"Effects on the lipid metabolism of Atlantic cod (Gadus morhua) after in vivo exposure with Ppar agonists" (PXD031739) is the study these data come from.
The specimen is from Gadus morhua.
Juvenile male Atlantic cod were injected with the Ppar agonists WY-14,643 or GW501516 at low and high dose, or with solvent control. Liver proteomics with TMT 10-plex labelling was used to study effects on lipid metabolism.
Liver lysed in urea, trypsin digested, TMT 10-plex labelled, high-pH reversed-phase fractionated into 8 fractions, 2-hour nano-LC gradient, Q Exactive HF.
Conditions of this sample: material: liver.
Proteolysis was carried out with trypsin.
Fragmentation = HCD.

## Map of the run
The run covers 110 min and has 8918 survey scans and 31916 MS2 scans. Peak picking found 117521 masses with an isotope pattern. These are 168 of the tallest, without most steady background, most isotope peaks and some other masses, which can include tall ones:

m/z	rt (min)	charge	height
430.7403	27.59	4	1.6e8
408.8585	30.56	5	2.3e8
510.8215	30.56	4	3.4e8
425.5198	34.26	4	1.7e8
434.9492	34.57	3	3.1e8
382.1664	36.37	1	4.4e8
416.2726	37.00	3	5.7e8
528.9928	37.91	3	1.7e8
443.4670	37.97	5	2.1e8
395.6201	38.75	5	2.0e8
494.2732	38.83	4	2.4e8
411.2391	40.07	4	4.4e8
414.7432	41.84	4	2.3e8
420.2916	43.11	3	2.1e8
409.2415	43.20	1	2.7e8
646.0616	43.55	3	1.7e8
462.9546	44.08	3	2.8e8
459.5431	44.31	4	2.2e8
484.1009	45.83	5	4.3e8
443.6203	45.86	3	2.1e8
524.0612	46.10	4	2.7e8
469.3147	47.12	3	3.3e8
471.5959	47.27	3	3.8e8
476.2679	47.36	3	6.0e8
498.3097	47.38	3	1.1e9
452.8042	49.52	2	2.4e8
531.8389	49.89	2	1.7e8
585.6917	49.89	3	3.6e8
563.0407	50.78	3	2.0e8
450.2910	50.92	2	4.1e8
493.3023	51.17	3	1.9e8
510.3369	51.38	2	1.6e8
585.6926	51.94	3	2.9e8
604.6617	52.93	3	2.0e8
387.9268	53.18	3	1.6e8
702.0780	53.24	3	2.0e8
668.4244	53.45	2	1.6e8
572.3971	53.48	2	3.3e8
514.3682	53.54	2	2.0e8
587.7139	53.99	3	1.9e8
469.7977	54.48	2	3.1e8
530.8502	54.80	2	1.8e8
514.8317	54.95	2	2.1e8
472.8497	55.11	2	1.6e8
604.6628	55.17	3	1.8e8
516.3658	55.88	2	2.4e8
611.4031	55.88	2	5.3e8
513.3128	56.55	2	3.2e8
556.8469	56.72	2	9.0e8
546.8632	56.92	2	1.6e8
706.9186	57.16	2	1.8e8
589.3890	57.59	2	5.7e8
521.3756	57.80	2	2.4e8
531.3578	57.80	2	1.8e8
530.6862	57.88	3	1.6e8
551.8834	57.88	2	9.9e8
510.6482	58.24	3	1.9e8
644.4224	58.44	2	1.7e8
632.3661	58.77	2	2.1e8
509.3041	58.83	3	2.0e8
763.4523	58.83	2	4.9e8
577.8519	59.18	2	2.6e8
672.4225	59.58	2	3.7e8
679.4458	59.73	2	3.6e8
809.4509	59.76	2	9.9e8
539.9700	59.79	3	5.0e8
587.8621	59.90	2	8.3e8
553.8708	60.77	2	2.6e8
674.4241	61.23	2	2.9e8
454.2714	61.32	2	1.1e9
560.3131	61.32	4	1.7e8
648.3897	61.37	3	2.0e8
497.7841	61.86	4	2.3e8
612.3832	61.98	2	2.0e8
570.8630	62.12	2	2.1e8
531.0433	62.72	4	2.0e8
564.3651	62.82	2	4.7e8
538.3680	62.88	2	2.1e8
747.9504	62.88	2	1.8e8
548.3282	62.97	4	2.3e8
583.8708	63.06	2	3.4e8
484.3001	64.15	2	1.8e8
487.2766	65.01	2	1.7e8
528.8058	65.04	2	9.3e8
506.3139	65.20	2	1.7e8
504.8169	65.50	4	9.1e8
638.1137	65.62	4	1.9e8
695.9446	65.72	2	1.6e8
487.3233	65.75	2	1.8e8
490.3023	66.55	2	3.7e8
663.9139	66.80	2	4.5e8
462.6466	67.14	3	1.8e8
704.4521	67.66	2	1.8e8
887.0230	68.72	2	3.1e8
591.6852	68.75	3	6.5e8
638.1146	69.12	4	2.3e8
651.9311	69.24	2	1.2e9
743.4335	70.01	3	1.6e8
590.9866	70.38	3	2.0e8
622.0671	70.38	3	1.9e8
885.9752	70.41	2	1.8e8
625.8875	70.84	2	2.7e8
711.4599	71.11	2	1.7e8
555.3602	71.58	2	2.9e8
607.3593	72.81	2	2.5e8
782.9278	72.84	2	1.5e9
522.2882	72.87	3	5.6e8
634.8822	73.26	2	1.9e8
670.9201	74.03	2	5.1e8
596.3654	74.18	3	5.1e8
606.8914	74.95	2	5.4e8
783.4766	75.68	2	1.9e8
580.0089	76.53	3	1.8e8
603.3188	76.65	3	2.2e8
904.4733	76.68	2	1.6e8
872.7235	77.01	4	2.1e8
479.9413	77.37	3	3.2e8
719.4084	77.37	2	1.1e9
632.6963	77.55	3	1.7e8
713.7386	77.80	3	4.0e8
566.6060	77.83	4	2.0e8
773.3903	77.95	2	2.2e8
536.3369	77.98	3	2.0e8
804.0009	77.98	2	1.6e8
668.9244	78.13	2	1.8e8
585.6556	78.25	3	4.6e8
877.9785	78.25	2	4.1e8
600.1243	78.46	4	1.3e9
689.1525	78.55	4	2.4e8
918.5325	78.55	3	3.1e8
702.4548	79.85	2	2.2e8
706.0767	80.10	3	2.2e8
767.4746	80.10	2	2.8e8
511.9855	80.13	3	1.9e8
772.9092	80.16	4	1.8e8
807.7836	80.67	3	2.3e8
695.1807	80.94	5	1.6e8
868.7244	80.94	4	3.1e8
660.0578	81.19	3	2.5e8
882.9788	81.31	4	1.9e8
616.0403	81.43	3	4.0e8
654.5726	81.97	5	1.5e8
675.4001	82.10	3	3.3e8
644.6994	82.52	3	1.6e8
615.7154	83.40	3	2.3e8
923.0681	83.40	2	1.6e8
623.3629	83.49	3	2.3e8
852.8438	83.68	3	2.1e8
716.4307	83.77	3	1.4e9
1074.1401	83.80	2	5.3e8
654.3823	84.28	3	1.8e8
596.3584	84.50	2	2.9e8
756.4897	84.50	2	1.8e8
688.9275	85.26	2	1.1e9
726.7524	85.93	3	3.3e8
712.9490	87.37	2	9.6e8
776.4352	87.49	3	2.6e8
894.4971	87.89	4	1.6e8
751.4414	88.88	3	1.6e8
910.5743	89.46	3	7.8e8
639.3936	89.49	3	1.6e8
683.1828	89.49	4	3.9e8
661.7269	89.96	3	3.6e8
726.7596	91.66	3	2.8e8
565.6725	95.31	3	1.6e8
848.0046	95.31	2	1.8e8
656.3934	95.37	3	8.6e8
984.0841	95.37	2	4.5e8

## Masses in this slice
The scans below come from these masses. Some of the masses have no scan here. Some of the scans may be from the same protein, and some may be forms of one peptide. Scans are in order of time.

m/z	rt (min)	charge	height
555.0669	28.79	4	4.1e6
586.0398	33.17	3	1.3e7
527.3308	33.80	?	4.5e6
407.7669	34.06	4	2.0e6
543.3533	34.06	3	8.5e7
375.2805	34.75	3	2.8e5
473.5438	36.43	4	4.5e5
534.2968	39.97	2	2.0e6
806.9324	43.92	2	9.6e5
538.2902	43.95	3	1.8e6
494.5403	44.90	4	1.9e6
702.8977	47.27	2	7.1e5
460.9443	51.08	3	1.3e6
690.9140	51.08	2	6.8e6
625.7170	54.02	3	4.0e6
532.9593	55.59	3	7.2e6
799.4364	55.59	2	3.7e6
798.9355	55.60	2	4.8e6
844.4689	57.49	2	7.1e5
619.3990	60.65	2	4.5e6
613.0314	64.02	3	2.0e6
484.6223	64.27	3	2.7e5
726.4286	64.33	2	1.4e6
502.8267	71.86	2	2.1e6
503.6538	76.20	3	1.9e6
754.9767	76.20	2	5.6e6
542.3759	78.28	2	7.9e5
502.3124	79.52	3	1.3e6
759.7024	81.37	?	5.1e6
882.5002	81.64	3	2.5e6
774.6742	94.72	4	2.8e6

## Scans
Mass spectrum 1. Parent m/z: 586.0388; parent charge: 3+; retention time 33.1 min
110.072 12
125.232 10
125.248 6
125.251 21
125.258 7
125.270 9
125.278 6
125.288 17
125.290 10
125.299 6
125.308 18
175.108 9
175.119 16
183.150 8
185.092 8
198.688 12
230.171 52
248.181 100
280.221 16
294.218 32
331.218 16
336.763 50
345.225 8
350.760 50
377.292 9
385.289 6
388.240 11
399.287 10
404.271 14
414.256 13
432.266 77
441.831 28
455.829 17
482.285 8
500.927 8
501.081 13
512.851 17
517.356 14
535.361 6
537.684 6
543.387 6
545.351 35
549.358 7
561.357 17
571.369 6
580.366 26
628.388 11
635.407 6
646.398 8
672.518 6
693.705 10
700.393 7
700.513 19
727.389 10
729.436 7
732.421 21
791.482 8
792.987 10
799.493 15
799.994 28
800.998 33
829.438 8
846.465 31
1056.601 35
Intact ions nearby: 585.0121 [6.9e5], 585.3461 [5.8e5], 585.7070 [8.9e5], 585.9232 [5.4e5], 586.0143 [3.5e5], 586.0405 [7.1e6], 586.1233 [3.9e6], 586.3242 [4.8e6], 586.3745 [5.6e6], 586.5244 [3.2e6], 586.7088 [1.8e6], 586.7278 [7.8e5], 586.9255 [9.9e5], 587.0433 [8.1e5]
Peak labels: 561.36 is y3 +GK[TMT6plex]Q | 732.42 is y5 +GN | 846.47 is y6 +N | 1056.60 is y8 +PI | 294.22 is b1++ +[TMT6plex]-K[TMT6plex] | 700.51 is b2 +I | 350.76 is b2++ | 399.29 is b3++ +P | 455.83 is b4++ +I | 512.85 is b5++ +N | 829.44 is y6-NH3 | 672.52 is a2 | 580.37 is precursor-NH3+++ | 230.17 is intact tag
Peptide call: [TMT6plex]-K[TMT6plex]IPINGNGK[TMT6plex]Q
Conf.: confident
Source protein: Glutathione S-transferase (A0A8C5BB80)

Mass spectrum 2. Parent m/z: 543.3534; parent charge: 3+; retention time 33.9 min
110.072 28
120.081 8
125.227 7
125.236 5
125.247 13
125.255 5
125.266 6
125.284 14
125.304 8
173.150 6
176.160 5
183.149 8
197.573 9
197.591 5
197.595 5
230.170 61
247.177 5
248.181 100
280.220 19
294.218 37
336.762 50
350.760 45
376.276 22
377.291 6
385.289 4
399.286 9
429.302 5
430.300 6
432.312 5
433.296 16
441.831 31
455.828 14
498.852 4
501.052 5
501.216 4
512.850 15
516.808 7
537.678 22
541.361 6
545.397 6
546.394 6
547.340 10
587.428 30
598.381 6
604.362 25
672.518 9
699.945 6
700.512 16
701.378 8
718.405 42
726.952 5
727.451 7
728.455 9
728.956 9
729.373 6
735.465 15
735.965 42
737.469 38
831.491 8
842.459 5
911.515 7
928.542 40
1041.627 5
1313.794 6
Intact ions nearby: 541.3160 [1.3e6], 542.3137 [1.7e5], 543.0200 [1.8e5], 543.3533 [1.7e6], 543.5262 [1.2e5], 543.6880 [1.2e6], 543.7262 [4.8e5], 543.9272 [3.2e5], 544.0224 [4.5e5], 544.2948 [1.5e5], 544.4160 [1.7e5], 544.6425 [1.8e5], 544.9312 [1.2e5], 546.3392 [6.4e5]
Compared with scan 1, the neutral mass is about 128.06 Da lighter. The peaks in common include that scan's b1++, b2, b2++, b3++, b4++ and b5++. Moved by the same mass: that scan's y3 to 433.30 (y2 here), y5 to 604.36 (y4 here), y6 to 718.41 (y5 here), y8 to 928.54 (y7 here).
Peak labels: 376.28 is y1 +K[TMT6plex] | 433.30 is y2 +G | 547.34 is y3 +N | 604.36 is y4 +G | 718.41 is y5 +N | 831.49 is y6 +I | 928.54 is y7 +P | 1041.63 is y8 +I | 587.43 is b1 +[TMT6plex]-K[TMT6plex] | 294.22 is b1++ | 700.51 is b2 +I | 350.76 is b2++ | 399.29 is b3++ +P | 455.83 is b4++ +I | 512.85 is b5++ +N | 541.36 is b6++ +G | 598.38 is b7++ +N | 701.38 is y5-NH3 | 911.52 is y7-NH3 | 672.52 is a2 | 537.68 is precursor-NH3+++ | 230.17 is intact tag
Peptide call: [TMT6plex]-K[TMT6plex]IPINGNGK[TMT6plex]
Conf.: confident
Source protein: Glutathione S-transferase (A0A8C5BB80)

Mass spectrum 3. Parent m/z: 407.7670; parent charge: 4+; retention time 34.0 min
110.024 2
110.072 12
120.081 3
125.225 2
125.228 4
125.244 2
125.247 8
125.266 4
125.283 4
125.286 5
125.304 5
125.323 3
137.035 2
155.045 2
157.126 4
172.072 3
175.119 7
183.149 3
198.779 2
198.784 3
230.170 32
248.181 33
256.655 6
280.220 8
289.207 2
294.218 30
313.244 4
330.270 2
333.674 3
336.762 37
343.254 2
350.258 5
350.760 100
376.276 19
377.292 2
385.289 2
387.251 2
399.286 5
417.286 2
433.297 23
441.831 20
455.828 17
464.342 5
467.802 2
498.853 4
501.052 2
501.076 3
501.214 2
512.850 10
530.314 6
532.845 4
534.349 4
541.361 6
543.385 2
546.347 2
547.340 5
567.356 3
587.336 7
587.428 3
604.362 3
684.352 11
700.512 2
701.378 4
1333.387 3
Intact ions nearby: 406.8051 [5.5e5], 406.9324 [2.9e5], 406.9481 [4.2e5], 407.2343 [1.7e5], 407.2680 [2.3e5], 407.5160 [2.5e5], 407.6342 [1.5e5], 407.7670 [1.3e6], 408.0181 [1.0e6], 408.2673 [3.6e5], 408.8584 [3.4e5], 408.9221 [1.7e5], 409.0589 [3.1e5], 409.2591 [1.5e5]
The same neutral mass as scan 2, in a different charge state and at about the same time. Shared peaks include that scan's b3++, b4++, b5++, b6++, y1, y2, y3 and y4.
Peak labels: 376.28 is y1 +K[TMT6plex] | 433.30 is y2 +G | 547.34 is y3 +N | 604.36 is y4 +G | 587.43 is b1 +[TMT6plex]-K[TMT6plex] | 294.22 is b1++ | 700.51 is b2 +I | 350.76 is b2++ | 399.29 is b3++ +P | 455.83 is b4++ +I | 512.85 is b5++ +N | 541.36 is b6++ +G | 530.31 is y3-NH3 | 587.34 is y4-NH3 | 701.38 is y5-NH3 | 532.85 is b6-NH3++ | 172.07 is internal-NG | 230.17 is intact tag
Peptide call: [TMT6plex]-K[TMT6plex]IPINGNGK[TMT6plex]
Conf.: confident
Source protein: Glutathione S-transferase (A0A8C5BB80)

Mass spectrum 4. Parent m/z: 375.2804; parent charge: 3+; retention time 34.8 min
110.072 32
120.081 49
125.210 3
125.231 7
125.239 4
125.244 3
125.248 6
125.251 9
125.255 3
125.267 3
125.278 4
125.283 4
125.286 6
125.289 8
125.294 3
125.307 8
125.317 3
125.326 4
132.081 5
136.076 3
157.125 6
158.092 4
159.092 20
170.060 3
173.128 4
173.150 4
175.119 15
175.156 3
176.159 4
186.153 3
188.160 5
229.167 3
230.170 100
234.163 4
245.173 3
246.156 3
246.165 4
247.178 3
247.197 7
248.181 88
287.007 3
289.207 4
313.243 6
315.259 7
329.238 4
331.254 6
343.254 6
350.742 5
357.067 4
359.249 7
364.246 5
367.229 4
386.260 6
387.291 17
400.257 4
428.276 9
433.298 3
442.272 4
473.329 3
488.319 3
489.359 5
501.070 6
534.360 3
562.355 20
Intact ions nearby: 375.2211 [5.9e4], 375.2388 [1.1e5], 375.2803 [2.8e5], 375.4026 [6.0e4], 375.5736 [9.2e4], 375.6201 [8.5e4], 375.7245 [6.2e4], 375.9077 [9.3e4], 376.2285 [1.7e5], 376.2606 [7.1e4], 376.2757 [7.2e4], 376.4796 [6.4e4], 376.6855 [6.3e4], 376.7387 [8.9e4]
Peak labels: no ion series assigned
Peptide call: no confident match

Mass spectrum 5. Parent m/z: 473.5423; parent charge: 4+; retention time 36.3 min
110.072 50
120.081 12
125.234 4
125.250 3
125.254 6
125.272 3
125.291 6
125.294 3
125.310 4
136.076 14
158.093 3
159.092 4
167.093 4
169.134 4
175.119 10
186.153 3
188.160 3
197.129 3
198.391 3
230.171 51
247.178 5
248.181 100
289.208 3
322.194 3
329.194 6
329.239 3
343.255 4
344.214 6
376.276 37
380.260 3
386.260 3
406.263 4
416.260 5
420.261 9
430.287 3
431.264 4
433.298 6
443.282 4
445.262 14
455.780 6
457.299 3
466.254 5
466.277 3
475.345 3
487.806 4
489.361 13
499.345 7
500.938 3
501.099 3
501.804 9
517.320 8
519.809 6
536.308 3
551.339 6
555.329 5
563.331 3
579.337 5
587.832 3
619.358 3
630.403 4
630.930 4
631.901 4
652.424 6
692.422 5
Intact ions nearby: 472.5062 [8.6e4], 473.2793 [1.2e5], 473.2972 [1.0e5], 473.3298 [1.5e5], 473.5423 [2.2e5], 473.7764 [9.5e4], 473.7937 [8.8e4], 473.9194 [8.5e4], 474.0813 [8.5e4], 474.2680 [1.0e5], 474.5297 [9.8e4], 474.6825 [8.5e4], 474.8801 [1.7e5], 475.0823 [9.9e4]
Peak labels: no ion series assigned
Peptide call: not identified

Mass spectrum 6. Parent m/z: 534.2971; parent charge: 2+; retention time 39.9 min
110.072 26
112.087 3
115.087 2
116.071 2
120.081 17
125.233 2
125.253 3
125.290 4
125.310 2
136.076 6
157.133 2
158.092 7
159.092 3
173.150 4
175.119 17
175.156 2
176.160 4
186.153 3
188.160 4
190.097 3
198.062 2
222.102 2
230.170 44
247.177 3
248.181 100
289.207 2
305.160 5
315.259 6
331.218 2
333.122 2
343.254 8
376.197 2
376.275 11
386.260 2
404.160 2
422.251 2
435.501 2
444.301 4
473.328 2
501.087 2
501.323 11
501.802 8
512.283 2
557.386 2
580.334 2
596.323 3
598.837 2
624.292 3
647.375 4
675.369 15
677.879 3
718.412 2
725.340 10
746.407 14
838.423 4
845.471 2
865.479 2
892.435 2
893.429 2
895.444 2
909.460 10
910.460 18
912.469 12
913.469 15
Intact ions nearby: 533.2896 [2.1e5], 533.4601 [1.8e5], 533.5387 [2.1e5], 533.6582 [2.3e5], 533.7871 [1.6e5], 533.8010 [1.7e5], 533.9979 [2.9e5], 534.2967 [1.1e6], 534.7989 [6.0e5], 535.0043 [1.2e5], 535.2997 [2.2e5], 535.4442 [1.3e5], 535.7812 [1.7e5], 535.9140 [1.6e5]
Peak labels: 175.12 is y1 +R | 675.37 is b5 | 746.41 is b6 +A | 158.09 is y1-NH3 | 305.16 is y2-NH3 | 376.20 is y3-NH3 | 647.38 is a5 | 718.41 is a6 | 112.09 is imm R-NH3 | 120.08 is imm F | 230.17 is intact tag
Peptide call: [TMT6plex]-GLGSMAFR
Conf.: unlikely
Other candidates: [TMT6plex]-LGGSMAFR [unlikely]
Source protein: Leucine rich repeats and transmembrane domains 1 (LRTM1, A0A8C5F774), if the peptide is right

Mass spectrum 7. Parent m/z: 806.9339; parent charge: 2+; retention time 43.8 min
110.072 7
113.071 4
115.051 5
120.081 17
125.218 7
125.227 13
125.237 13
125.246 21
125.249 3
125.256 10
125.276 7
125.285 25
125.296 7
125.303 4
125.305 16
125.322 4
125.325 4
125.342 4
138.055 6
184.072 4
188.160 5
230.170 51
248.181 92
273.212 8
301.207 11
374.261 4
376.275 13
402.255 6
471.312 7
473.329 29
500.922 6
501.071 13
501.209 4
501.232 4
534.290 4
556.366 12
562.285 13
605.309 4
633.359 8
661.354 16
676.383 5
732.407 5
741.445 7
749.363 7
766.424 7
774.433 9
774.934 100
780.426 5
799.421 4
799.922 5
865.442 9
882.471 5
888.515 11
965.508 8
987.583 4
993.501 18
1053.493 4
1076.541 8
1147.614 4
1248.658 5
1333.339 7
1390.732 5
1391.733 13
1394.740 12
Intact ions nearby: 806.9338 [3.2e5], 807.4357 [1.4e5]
Peak labels: 376.28 is y1 +K[TMT6plex] | 473.33 is y2 +P | 301.21 is b1 +[TMT6plex]-A | 402.26 is b2 +T | 562.29 is b3 +C[Carbamidomethyl] | 661.35 is b4 +V | 865.44 is b6 +FG | 993.50 is b7 +Q | 556.37 is y3-CH4SO | 741.45 is y5-CH4SO | 888.52 is y6-CH4SO | 987.58 is y7-CH4SO | 1147.61 is y8-CH4SO | 1248.66 is y9-CH4SO | 1076.54 is b8-CH4SO | 273.21 is a1 | 374.26 is a2 | 534.29 is a3 | 633.36 is a4 | 965.51 is a7 | 774.93 is precursor-CH4SO++ | 120.08 is imm F | 230.17 is intact tag
Peptide call: [TMT6plex]-ATC[Carbamidomethyl]VFGQM[Oxidation]PK[TMT6plex]
Conf.: confident
Source protein: Glutathione S-transferase (A0A8C5BB80)

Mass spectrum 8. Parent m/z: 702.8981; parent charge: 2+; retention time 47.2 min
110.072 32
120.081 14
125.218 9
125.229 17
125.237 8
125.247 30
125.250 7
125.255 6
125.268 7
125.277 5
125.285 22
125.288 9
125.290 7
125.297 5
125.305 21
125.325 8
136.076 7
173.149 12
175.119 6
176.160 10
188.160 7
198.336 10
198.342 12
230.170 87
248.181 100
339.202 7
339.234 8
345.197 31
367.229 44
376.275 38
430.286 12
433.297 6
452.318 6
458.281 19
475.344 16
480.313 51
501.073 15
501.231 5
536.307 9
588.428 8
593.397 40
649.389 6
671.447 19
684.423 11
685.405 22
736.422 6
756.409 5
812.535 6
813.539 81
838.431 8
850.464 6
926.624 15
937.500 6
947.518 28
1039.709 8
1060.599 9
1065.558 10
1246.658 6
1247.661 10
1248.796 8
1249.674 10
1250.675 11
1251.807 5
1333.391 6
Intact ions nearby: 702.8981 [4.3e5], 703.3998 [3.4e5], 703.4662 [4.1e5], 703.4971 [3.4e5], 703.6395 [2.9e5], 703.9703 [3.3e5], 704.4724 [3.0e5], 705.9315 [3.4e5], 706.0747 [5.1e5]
Peak labels: 376.28 is y1 +K[TMT6plex] | 536.31 is y2 +C[Carbamidomethyl] | 649.39 is y3 +L | 736.42 is y4 +S | 850.46 is y5 +N | 947.52 is y6 +P | 1060.60 is y7 +L | 345.20 is b1 +[TMT6plex]-D | 458.28 is b2 +L | 756.41 is b5 +PNS | 430.29 is a2 | 230.17 is intact tag
Peptide call: [TMT6plex]-DLPNSLC[Carbamidomethyl]K[TMT6plex]
Conf.: confident
Source protein: Glutathione S-transferase (A0A8C5BB80)
Another precursor seems to contribute: [TMT6plex]-HIIPQIVK[TMT6plex] (2+, m/z 703.47): 475.34 is y2 | 480.31 is b2 | 588.43 is y3 | 593.40 is b3 | 813.54 is y5 | 926.62 is y6 | 1039.71 is y7

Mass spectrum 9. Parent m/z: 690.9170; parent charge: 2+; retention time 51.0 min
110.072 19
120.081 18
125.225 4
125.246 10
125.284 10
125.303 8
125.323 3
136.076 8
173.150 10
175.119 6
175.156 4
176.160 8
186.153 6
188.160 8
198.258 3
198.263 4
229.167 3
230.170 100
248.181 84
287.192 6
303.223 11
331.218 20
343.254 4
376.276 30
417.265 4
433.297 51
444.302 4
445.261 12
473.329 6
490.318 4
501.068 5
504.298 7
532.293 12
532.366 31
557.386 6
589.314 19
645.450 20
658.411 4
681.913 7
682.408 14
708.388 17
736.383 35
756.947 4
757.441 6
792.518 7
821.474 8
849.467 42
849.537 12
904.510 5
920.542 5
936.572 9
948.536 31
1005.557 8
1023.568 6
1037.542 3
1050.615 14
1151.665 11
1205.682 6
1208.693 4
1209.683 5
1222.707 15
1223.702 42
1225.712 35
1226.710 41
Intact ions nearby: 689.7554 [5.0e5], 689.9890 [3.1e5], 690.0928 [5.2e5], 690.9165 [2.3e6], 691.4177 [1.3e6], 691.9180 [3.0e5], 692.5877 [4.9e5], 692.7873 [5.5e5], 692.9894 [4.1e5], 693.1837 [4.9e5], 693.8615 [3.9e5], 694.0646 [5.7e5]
Peak labels: 376.28 is y1 +K[TMT6plex] | 433.30 is y2 +G | 532.37 is y3 +V | 645.45 is y4 +L | 792.52 is y5 +F | 849.54 is y6 +G | 936.57 is y7 +S | 1050.62 is y8 +N | 331.22 is b1 +[TMT6plex]-T | 445.26 is b2 +N | 532.29 is b3 +S | 589.31 is b4 +G | 736.38 is b5 +F | 849.47 is b6 +L | 948.54 is b7 +V | 1005.56 is b8 +G | 303.22 is a1 | 417.27 is a2 | 504.30 is a3 | 708.39 is a5 | 821.47 is a6 | 920.54 is a7 | 681.91 is precursor-H2O++ | 682.41 is precursor-NH3++ | 120.08 is imm F | 230.17 is intact tag
Peptide call: [TMT6plex]-TNSGFLVGK[TMT6plex]
Conf.: confident
Source protein: Glutathione S-transferase (A0A8C5BB80)

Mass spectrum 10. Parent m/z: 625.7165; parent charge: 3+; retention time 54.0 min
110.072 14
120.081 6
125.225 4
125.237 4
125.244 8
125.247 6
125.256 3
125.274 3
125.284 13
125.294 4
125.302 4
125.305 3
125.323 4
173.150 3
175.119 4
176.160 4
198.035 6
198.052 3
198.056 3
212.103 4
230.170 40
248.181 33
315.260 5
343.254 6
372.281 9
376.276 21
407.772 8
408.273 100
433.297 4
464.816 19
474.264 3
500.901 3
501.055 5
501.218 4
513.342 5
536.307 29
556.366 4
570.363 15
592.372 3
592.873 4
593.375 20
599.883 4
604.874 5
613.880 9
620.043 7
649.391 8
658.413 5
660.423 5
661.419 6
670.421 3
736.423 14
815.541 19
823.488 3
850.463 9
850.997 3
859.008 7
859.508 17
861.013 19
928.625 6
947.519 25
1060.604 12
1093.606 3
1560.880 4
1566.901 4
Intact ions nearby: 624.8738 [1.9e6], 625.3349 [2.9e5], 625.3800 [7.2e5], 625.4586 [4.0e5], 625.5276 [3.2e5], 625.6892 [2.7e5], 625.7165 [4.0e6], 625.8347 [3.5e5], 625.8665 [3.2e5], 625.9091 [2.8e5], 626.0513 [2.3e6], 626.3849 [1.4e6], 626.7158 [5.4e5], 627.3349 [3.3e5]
Relative to scan 8, the neutral mass is about 470.35 Da heavier. Shared peaks include scan 8's y1, y2, y3, y4, y5, y6 and y7. Moved by the same mass: that scan's b1 to 815.54 (b3 here), b2 to 928.63 (b4 here).
Peak labels: 376.28 is y1 +K[TMT6plex] | 536.31 is y2 +C[Carbamidomethyl] | 649.39 is y3 +L | 736.42 is y4 +S | 850.46 is y5 +N | 947.52 is y6 +P | 474.26 is y6++ | 1060.60 is y7 +L | 343.25 is b1 +[TMT6plex]-L | 815.54 is b3 +K[TMT6plex]D | 408.27 is b3++ | 928.63 is b4 +L | 464.82 is b4++ | 513.34 is b5++ +P | 570.36 is b6++ +N | 613.88 is b7++ +S | 670.42 is b8++ +L | 604.87 is b7-H2O++ | 661.42 is b8-H2O++ | 315.26 is a1 | 620.04 is precursor-NH3+++ | 212.10 is internal-PN | 230.17 is intact tag
Peptide call: [TMT6plex]-LK[TMT6plex]DLPNSLC[Carbamidomethyl]K[TMT6plex]
Conf.: confident
Source protein: Glutathione S-transferase (A0A8C5BB80)

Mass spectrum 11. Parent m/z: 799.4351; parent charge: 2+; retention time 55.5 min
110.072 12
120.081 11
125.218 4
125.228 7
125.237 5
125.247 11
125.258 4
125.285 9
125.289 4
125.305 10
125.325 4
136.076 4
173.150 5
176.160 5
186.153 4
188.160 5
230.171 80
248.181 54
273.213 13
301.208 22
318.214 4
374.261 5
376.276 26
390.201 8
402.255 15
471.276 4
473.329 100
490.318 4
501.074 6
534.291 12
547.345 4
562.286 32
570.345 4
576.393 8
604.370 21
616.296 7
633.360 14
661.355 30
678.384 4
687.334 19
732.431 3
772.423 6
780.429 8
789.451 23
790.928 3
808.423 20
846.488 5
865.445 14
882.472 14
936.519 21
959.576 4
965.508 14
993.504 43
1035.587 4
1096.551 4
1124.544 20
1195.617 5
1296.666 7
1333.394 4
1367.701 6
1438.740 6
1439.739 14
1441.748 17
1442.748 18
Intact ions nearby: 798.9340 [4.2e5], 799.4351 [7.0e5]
Peak labels: 376.28 is y1 +K[TMT6plex] | 473.33 is y2 +P | 604.37 is y3 +M | 732.43 is y4 +Q | 789.45 is y5 +G | 936.52 is y6 +F | 1035.59 is y7 +V | 1195.62 is y8 +C[Carbamidomethyl] | 1296.67 is y9 +T | 301.21 is b1 +[TMT6plex]-A | 402.26 is b2 +T | 562.29 is b3 +C[Carbamidomethyl] | 661.36 is b4 +V | 808.42 is b5 +F | 865.45 is b6 +G | 993.50 is b7 +Q | 1124.54 is b8 +M | 772.42 is y5-NH3 | 273.21 is a1 | 374.26 is a2 | 534.29 is a3 | 633.36 is a4 | 780.43 is a5 | 965.51 is a7 | 1096.55 is a8 | 120.08 is imm F | 230.17 is intact tag
Peptide call: [TMT6plex]-ATC[Carbamidomethyl]VFGQMPK[TMT6plex] via the M+1 peak
Conf.: confident
Source protein: Glutathione S-transferase (A0A8C5BB80)

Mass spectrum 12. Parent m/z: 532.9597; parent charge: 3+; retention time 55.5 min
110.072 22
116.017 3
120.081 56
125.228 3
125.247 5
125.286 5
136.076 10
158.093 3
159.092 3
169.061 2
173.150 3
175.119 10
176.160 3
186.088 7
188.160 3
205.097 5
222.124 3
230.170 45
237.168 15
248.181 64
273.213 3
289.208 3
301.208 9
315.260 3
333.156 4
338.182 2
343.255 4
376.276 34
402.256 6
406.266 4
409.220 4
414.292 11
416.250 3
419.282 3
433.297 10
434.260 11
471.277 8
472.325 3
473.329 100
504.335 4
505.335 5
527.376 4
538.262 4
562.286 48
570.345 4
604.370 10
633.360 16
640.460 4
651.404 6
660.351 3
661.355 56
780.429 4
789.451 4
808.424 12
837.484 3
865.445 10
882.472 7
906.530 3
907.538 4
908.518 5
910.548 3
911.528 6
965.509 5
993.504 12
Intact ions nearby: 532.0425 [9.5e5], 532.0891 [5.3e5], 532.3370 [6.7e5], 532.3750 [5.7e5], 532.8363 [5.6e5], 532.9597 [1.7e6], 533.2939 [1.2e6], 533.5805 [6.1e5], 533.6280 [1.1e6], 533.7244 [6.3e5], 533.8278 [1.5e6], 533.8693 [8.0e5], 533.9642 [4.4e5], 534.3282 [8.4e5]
Against scan 7, the neutral mass is about 16.00 Da lighter. The peaks in common include that scan's b1, b2, b3, b4, b6, b7, y1 and y2.
Peak labels: 376.28 is y1 +K[TMT6plex] | 473.33 is y2 +P | 237.17 is y2++ | 604.37 is y3 +M | 789.45 is y5 +GQ | 301.21 is b1 +[TMT6plex]-A | 402.26 is b2 +T | 562.29 is b3 +C[Carbamidomethyl] | 661.36 is b4 +V | 808.42 is b5 +F | 865.45 is b6 +G | 993.50 is b7 +Q | 273.21 is a1 | 633.36 is a4 | 780.43 is a5 | 965.51 is a7 | 158.09 is internal-GQ-CO | 186.09 is internal-GQ | 205.10 is internal-FG | 333.16 is internal-FGQ | 120.08 is imm F | 230.17 is intact tag
Peptide call: [TMT6plex]-ATC[Carbamidomethyl]VFGQMPK[TMT6plex]
Conf.: confident
Source protein: Glutathione S-transferase (A0A8C5BB80)

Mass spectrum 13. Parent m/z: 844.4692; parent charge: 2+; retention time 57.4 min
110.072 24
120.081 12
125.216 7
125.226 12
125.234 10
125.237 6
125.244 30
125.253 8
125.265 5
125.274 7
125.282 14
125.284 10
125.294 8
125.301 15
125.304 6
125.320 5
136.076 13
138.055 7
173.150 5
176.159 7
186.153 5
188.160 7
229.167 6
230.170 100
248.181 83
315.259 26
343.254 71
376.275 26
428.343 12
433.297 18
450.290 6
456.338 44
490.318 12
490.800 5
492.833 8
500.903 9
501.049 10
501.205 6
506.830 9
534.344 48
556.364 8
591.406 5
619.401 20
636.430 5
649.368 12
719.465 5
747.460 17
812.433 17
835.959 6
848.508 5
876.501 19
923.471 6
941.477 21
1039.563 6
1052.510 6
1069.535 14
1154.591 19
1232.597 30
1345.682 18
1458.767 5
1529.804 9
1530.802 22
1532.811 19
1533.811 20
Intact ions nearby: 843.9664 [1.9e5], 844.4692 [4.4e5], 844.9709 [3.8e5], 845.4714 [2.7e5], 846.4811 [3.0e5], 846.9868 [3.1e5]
Peak labels: 376.28 is y1 +K[TMT6plex] | 433.30 is y2 +G | 534.34 is y3 +T | 649.37 is y4 +D | 812.43 is y5 +Y | 941.48 is y6 +E | 1069.54 is y7 +Q | 1232.60 is y8 +Y | 1345.68 is y9 +I | 343.25 is b1 +[TMT6plex]-L | 456.34 is b2 +I | 619.40 is b3 +Y | 747.46 is b4 +Q | 876.50 is b5 +E | 1039.56 is b6 +Y | 1154.59 is b7 +D | 923.47 is y6-H2O | 1052.51 is y7-NH3 | 315.26 is a1 | 428.34 is a2 | 591.41 is a3 | 719.47 is a4 | 848.51 is a5 | 835.96 is precursor-NH3++ | 136.08 is imm Y | 230.17 is intact tag
Peptide call: [TMT6plex]-LIYQEYDTGK[TMT6plex]
Conf.: confident
Source protein: Glutathione S-transferase (A0A8C5BB80)

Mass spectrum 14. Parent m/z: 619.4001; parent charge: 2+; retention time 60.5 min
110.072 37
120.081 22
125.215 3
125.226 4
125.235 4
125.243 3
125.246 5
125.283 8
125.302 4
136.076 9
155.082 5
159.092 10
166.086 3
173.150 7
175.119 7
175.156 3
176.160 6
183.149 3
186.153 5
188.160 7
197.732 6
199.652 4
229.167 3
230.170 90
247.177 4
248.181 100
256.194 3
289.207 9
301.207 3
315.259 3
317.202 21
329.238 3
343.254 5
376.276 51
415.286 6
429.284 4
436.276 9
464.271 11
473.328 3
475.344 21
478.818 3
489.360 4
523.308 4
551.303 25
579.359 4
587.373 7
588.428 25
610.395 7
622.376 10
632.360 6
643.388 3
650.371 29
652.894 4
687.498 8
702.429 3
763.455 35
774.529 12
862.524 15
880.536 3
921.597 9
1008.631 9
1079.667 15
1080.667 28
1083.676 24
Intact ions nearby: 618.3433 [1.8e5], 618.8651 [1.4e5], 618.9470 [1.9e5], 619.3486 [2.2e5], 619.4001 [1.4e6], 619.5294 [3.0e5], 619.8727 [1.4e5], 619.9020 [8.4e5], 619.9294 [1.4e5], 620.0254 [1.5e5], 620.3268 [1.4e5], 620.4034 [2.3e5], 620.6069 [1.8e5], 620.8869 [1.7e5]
Peak labels: 376.28 is y1 +K[TMT6plex] | 475.34 is y2 +V | 588.43 is y3 +L | 687.50 is y4 +V | 774.53 is y5 +S | 921.60 is y6 +F | 317.20 is b1 +[TMT6plex]-S | 464.27 is b2 +F | 551.30 is b3 +S | 650.37 is b4 +V | 763.46 is b5 +L | 862.52 is b6 +V | 632.36 is b4-H2O | 289.21 is a1 | 436.28 is a2 | 523.31 is a3 | 622.38 is a4 | 610.40 is precursor-H2O++ | 120.08 is imm F | 230.17 is intact tag
Peptide call: [TMT6plex]-SFSVLVK[TMT6plex]
Conf.: confident
Source protein: Calcyclin-binding protein (cacybp, A0A8C4ZF40)

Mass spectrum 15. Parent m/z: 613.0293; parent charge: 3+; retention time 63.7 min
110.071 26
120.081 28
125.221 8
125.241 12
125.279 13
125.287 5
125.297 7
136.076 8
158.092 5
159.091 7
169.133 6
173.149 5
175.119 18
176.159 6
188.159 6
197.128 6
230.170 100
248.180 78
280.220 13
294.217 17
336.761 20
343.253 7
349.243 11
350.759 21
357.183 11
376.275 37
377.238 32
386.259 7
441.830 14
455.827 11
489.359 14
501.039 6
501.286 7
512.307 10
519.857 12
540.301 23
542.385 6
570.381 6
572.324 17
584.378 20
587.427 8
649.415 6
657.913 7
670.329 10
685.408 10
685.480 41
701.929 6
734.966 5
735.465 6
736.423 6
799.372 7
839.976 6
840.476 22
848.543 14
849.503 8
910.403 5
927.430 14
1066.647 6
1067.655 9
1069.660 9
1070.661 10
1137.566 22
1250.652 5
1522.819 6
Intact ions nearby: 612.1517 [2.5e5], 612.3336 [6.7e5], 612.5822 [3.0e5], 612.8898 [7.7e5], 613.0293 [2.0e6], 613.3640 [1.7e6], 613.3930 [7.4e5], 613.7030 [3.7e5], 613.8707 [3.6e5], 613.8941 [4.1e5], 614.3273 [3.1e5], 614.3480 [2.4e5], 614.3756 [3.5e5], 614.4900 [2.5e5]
Peak labels: 175.12 is y1 +R | 670.33 is y5 | 799.37 is y6 +E | 927.43 is y7 +Q | 1137.57 is y9 +PI | 1250.65 is y10 +L | 587.43 is b1 +[TMT6plex]-K[TMT6plex] | 294.22 is b1++ | 350.76 is b2++ +L | 455.83 is b4++ +PI | 519.86 is b5++ +Q | 584.38 is b6++ +E | 657.91 is b7++ +F | 158.09 is y1-NH3 | 910.40 is y7-NH3 | 120.08 is imm F | 230.17 is intact tag
Peptide call: [TMT6plex]-K[TMT6plex]LPIQEFSFNR
Conf.: confident
Source protein: Flap endonuclease 1 (fen1, A0A8C4YY27)

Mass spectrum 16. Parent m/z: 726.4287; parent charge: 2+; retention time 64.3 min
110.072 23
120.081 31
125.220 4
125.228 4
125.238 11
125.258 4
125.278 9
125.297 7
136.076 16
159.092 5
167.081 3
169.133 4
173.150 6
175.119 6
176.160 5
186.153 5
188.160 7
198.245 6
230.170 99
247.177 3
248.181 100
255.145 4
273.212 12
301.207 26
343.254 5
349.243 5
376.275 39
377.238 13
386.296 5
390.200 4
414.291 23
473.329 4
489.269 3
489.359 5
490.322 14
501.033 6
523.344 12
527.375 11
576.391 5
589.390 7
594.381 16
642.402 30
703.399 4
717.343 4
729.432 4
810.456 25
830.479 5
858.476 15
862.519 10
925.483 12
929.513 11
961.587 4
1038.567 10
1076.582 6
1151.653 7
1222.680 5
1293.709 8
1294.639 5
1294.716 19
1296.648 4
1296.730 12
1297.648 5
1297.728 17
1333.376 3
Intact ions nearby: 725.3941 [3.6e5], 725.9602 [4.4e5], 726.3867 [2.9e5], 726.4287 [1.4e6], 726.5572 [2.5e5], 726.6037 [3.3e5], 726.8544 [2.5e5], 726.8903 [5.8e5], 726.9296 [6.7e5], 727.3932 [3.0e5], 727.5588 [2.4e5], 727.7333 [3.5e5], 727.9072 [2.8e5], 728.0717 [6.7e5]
Peak labels: 376.28 is y1 +K[TMT6plex] | 523.34 is y2 +F | 594.38 is y3 +A | 810.46 is y5 +SE | 925.48 is y6 +D | 1038.57 is y7 +L | 1151.65 is y8 +L | 301.21 is b1 +[TMT6plex]-A | 414.29 is b2 +L | 527.38 is b3 +L | 642.40 is b4 +D | 729.43 is b5 +S | 858.48 is b6 +E | 929.51 is b7 +A | 1076.58 is b8 +F | 273.21 is a1 | 386.30 is a2 | 830.48 is a6 | 120.08 is imm F | 230.17 is intact tag
Peptide call: [TMT6plex]-ALLDSEAFK[TMT6plex]
Conf.: confident
Source protein: Glutathione S-transferase (A0A8C5BB80)
Another precursor seems to contribute: [TMT6plex]-FLVGTQSLK[TMT6plex] (2+, m/z 725.96): 489.36 is y2 | 490.32 is b2 | 576.39 is y3 | 589.39 is b3 | 862.52 is y6 | 961.59 is y7

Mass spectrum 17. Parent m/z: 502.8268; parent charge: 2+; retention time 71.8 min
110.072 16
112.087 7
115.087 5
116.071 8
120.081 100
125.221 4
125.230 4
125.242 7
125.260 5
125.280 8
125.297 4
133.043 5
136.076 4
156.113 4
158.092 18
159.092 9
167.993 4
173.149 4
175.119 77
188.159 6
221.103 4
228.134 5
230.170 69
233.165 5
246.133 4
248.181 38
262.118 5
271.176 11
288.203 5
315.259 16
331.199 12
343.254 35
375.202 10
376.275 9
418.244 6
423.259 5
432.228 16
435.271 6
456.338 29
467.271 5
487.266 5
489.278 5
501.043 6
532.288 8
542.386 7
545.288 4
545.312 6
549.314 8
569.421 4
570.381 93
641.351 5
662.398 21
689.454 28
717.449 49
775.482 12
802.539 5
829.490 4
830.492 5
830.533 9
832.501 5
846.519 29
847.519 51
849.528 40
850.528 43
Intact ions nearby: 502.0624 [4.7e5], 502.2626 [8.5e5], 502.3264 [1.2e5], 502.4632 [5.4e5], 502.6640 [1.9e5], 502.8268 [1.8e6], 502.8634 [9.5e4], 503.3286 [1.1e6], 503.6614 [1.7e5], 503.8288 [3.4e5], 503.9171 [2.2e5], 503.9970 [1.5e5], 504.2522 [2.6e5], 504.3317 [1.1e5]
Peak labels: 175.12 is y1 +R | 288.20 is y2 +L | 435.27 is y3 +F | 662.40 is y6 +GGL | 343.25 is b1 +[TMT6plex]-L | 570.38 is b4 +GGL | 717.45 is b5 +F | 830.53 is b6 +L | 158.09 is y1-NH3 | 271.18 is y2-NH3 | 418.24 is y3-NH3 | 315.26 is a1 | 542.39 is a4 | 689.45 is a5 | 802.54 is a6 | 228.13 is internal-GGL | 375.20 is internal-GGLF | 112.09 is imm R-NH3 | 120.08 is imm F | 230.17 is intact tag
Peptide call: [TMT6plex]-LGGLFLR
Conf.: possible
Other candidates: [TMT6plex]-IGGLFLR [unlikely]; [TMT6plex]-IGGLFIR [unlikely]
Source protein: Vacuolar protein sorting 13 homolog D (A0A8C4Z9D7), if the peptide is right

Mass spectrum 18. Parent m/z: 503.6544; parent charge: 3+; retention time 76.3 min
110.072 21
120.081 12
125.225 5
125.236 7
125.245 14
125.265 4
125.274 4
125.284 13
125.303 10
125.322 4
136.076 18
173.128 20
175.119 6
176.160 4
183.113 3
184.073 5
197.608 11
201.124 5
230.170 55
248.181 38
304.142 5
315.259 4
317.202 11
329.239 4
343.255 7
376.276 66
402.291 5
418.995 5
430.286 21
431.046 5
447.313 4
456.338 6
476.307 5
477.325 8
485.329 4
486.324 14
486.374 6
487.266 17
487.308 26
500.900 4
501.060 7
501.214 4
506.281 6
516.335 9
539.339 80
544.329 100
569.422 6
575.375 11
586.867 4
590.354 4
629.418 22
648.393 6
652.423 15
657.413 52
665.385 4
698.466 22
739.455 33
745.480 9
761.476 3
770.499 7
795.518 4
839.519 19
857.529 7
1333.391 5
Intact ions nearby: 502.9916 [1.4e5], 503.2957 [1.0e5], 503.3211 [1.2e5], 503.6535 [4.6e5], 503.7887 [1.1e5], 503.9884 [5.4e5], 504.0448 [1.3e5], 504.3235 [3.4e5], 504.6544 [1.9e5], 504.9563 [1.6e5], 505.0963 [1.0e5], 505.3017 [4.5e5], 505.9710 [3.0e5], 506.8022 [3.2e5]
Peak labels: 376.28 is y1 +K[TMT6plex] | 539.34 is y2 +Y | 652.42 is y3 +I | 739.46 is y4 +S | 317.20 is b1 +[TMT6plex]-S | 430.29 is b2 +I | 544.33 is b3 +N | 657.41 is b4 +L | 770.50 is b5 +L | 857.53 is b6 +S | 839.52 is b6-H2O | 402.29 is a2 | 516.34 is a3 | 629.42 is a4 | 173.13 is internal-LS-CO | 183.11 is internal-LS-H2O | 201.12 is internal-LS | 136.08 is imm Y | 230.17 is intact tag
Peptide call: [TMT6plex]-SINLLSIYK[TMT6plex]
Conf.: confident
Source protein: Galectin (A0A8C5AZF1)

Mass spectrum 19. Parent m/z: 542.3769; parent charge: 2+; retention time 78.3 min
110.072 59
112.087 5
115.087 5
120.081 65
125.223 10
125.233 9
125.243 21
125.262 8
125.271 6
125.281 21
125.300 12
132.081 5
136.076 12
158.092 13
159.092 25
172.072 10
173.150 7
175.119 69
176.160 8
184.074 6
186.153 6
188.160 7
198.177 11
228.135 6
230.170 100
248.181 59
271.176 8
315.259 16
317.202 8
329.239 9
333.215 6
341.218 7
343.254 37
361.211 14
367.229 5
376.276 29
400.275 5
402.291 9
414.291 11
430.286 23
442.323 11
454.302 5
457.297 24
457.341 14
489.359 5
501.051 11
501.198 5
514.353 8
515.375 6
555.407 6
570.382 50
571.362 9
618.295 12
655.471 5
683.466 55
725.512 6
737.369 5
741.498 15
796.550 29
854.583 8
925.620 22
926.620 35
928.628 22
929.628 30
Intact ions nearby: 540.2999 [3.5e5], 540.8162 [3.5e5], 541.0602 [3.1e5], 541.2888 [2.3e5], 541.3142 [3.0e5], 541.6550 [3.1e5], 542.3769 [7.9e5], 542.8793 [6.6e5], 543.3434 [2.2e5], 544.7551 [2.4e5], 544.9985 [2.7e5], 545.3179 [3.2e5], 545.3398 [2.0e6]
Peak labels: 175.12 is y1 +R | 741.50 is y6 | 343.25 is b1 +[TMT6plex]-L | 457.30 is b2 +N | 570.38 is b3 +L | 683.47 is b4 +L | 796.55 is b5 +L | 158.09 is y1-NH3 | 271.18 is y2-NH3 | 315.26 is a1 | 655.47 is a4 | 341.22 is internal-NLL | 454.30 is internal-NLLL | 112.09 is imm R-NH3 | 230.17 is intact tag
Peptide call: [TMT6plex]-LNLLLLR
Conf.: possible
Other candidates: [TMT6plex]-INILLLR [possible]; [TMT6plex]-LNLILLR [unlikely]
Source protein: Vacuolar protein sorting 13 homolog D (A0A8C4Z9D7)

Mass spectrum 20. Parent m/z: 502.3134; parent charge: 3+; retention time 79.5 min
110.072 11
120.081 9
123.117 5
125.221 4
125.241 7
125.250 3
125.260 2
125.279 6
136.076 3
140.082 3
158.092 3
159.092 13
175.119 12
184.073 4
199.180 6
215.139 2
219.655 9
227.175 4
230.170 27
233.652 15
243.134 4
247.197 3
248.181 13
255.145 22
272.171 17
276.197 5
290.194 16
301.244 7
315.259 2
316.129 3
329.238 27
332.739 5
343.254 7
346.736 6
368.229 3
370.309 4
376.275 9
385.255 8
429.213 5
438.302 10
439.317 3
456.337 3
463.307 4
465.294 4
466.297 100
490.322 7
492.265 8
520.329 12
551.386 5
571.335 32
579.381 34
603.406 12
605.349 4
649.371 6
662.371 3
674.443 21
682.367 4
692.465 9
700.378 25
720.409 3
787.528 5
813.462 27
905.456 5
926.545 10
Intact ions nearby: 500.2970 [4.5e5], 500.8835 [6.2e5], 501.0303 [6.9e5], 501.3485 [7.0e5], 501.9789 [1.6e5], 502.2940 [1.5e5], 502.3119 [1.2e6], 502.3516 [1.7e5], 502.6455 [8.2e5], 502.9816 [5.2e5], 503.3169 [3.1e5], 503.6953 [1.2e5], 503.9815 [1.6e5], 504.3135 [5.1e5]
Peak labels: 175.12 is y1 +R | 272.17 is y2 +P | 385.26 is y3 +L | 571.34 is y4 +W | 700.38 is y5 +E | 813.46 is y6 +L | 926.55 is y7 +L | 329.24 is b1 +[TMT6plex]-V | 466.30 is b2 +H | 233.65 is b2++ | 579.38 is b3 +L | 290.19 is b3++ | 692.47 is b4 +L | 346.74 is b4++ | 158.09 is y1-NH3 | 255.15 is y2-NH3 | 368.23 is y3-NH3 | 682.37 is y5-H2O | 301.24 is a1 | 438.30 is a2 | 551.39 is a3 | 199.18 is internal-LL-CO | 215.14 is internal-LE-CO | 227.18 is internal-LL | 243.13 is internal-LE | 316.13 is internal-EW | 429.21 is internal-LEW | 110.07 is imm H | 159.09 is imm W | 230.17 is intact tag
Peptide call: [TMT6plex]-VHLLLEWLPR
Conf.: confident
Source protein: Extended synaptotagmin-like protein 1a (A0A8C5F4W6)

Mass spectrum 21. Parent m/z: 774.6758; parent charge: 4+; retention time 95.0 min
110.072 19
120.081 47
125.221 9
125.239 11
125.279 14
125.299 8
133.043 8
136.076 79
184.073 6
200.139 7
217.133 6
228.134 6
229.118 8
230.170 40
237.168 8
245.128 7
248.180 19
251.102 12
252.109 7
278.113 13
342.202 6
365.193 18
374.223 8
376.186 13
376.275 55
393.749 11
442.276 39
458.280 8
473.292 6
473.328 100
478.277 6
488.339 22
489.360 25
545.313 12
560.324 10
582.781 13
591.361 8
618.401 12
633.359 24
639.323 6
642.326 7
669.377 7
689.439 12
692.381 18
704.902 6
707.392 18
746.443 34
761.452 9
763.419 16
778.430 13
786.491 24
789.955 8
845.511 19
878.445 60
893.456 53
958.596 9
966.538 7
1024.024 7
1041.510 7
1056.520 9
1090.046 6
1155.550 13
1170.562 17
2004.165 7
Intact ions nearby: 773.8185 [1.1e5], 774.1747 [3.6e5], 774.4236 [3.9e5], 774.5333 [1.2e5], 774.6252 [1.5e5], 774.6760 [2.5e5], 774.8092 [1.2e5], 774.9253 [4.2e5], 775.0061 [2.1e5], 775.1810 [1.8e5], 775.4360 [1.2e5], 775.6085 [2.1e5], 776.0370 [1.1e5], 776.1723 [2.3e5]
Peak labels: 376.28 is y1 +K[TMT6plex] | 473.33 is y2 +P | 237.17 is y2++ | 633.36 is y3 +C[Carbamidomethyl] | 746.44 is y4 +L | 845.51 is y5 +V | 958.60 is y6 +L | 342.20 is internal-DLL | 365.19 is internal-LNH | 376.19 is internal-N[Deamidated]LF | 478.28 is internal-LLNH | 110.07 is imm H | 120.08 is imm F | 133.04 is imm C(cam) | 136.08 is imm Y | 230.17 is intact tag
Peptide call: [TMT6plex]-ELSFADYN[Deamidated]LFDLLLNHLVLC[Carbamidomethyl]PK[TMT6plex] via the M+2 peak
Conf.: probable
Source protein: Glutathione S-transferase (A0A8C5BB80)

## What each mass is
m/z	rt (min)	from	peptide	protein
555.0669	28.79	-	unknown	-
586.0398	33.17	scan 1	[TMT6plex]-K[TMT6plex]IPINGNGK[TMT6plex]Q	Glutathione S-transferase (A0A8C5BB80)
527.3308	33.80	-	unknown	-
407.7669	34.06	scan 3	[TMT6plex]-K[TMT6plex]IPINGNGK[TMT6plex]	Glutathione S-transferase (A0A8C5BB80)
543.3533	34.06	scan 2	[TMT6plex]-K[TMT6plex]IPINGNGK[TMT6plex]	Glutathione S-transferase (A0A8C5BB80)
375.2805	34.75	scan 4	unknown	-
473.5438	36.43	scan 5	unknown	-
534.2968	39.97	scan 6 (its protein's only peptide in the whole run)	[TMT6plex]-GLGSMAFR (only a guess)	LRTM1, if the peptide is right (rests on one peptide)
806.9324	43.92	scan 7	[TMT6plex]-ATC[Carbamidomethyl]VFGQM[Oxidation]PK[TMT6plex]	Glutathione S-transferase (A0A8C5BB80)
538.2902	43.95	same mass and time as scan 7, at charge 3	[TMT6plex]-ATC[Carbamidomethyl]VFGQM[Oxidation]PK[TMT6plex]	Glutathione S-transferase (A0A8C5BB80)
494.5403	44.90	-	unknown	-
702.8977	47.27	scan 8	[TMT6plex]-DLPNSLC[Carbamidomethyl]K[TMT6plex]	Glutathione S-transferase (A0A8C5BB80)
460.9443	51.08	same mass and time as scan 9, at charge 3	[TMT6plex]-TNSGFLVGK[TMT6plex]	Glutathione S-transferase (A0A8C5BB80)
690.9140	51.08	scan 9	[TMT6plex]-TNSGFLVGK[TMT6plex]	Glutathione S-transferase (A0A8C5BB80)
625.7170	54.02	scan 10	[TMT6plex]-LK[TMT6plex]DLPNSLC[Carbamidomethyl]K[TMT6plex]	Glutathione S-transferase (A0A8C5BB80)
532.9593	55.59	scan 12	[TMT6plex]-ATC[Carbamidomethyl]VFGQMPK[TMT6plex]	Glutathione S-transferase (A0A8C5BB80)
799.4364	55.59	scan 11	[TMT6plex]-ATC[Carbamidomethyl]VFGQMPK[TMT6plex] via the M+1 peak	Glutathione S-transferase (A0A8C5BB80)
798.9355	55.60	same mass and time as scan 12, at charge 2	[TMT6plex]-ATC[Carbamidomethyl]VFGQMPK[TMT6plex]	Glutathione S-transferase (A0A8C5BB80)
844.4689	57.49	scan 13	[TMT6plex]-LIYQEYDTGK[TMT6plex]	Glutathione S-transferase (A0A8C5BB80)
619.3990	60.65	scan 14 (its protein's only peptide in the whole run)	[TMT6plex]-SFSVLVK[TMT6plex]	cacybp (rests on one peptide)
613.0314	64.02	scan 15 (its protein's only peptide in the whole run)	[TMT6plex]-K[TMT6plex]LPIQEFSFNR	fen1 (rests on one peptide)
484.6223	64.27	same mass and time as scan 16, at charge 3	[TMT6plex]-ALLDSEAFK[TMT6plex]	Glutathione S-transferase (A0A8C5BB80)
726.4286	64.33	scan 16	[TMT6plex]-ALLDSEAFK[TMT6plex]	Glutathione S-transferase (A0A8C5BB80)
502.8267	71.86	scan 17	[TMT6plex]-LGGLFLR (uncertain)	Vacuolar protein sorting 13 homolog D (A0A8C4Z9D7), if the peptide is right
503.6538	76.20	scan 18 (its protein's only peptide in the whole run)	[TMT6plex]-SINLLSIYK[TMT6plex]	Galectin (A0A8C5AZF1) (rests on one peptide)
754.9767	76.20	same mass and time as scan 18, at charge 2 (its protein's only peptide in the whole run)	[TMT6plex]-SINLLSIYK[TMT6plex]	Galectin (A0A8C5AZF1) (rests on one peptide)
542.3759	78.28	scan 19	[TMT6plex]-LNLLLLR (I or L uncertain)	Vacuolar protein sorting 13 homolog D (A0A8C4Z9D7)
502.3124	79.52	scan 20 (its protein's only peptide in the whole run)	[TMT6plex]-VHLLLEWLPR	Extended synaptotagmin-like protein 1a (A0A8C5F4W6) (rests on one peptide)
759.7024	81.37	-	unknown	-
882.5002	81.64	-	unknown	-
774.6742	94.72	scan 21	[TMT6plex]-ELSFADYN[Deamidated]LFDLLLNHLVLC[Carbamidomethyl]PK[TMT6plex] via the M+2 peak	Glutathione S-transferase (A0A8C5BB80)

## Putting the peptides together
- Scans 1, 2, 3, 7, 8, 9, 10, 11, 12, 13, 16 and 21: 9 peptides of Glutathione S-transferase (A0A8C5BB80). These scans cover residues 50-59, 111-120, 124-133, 141-171 and 194-212 of its 212 residues.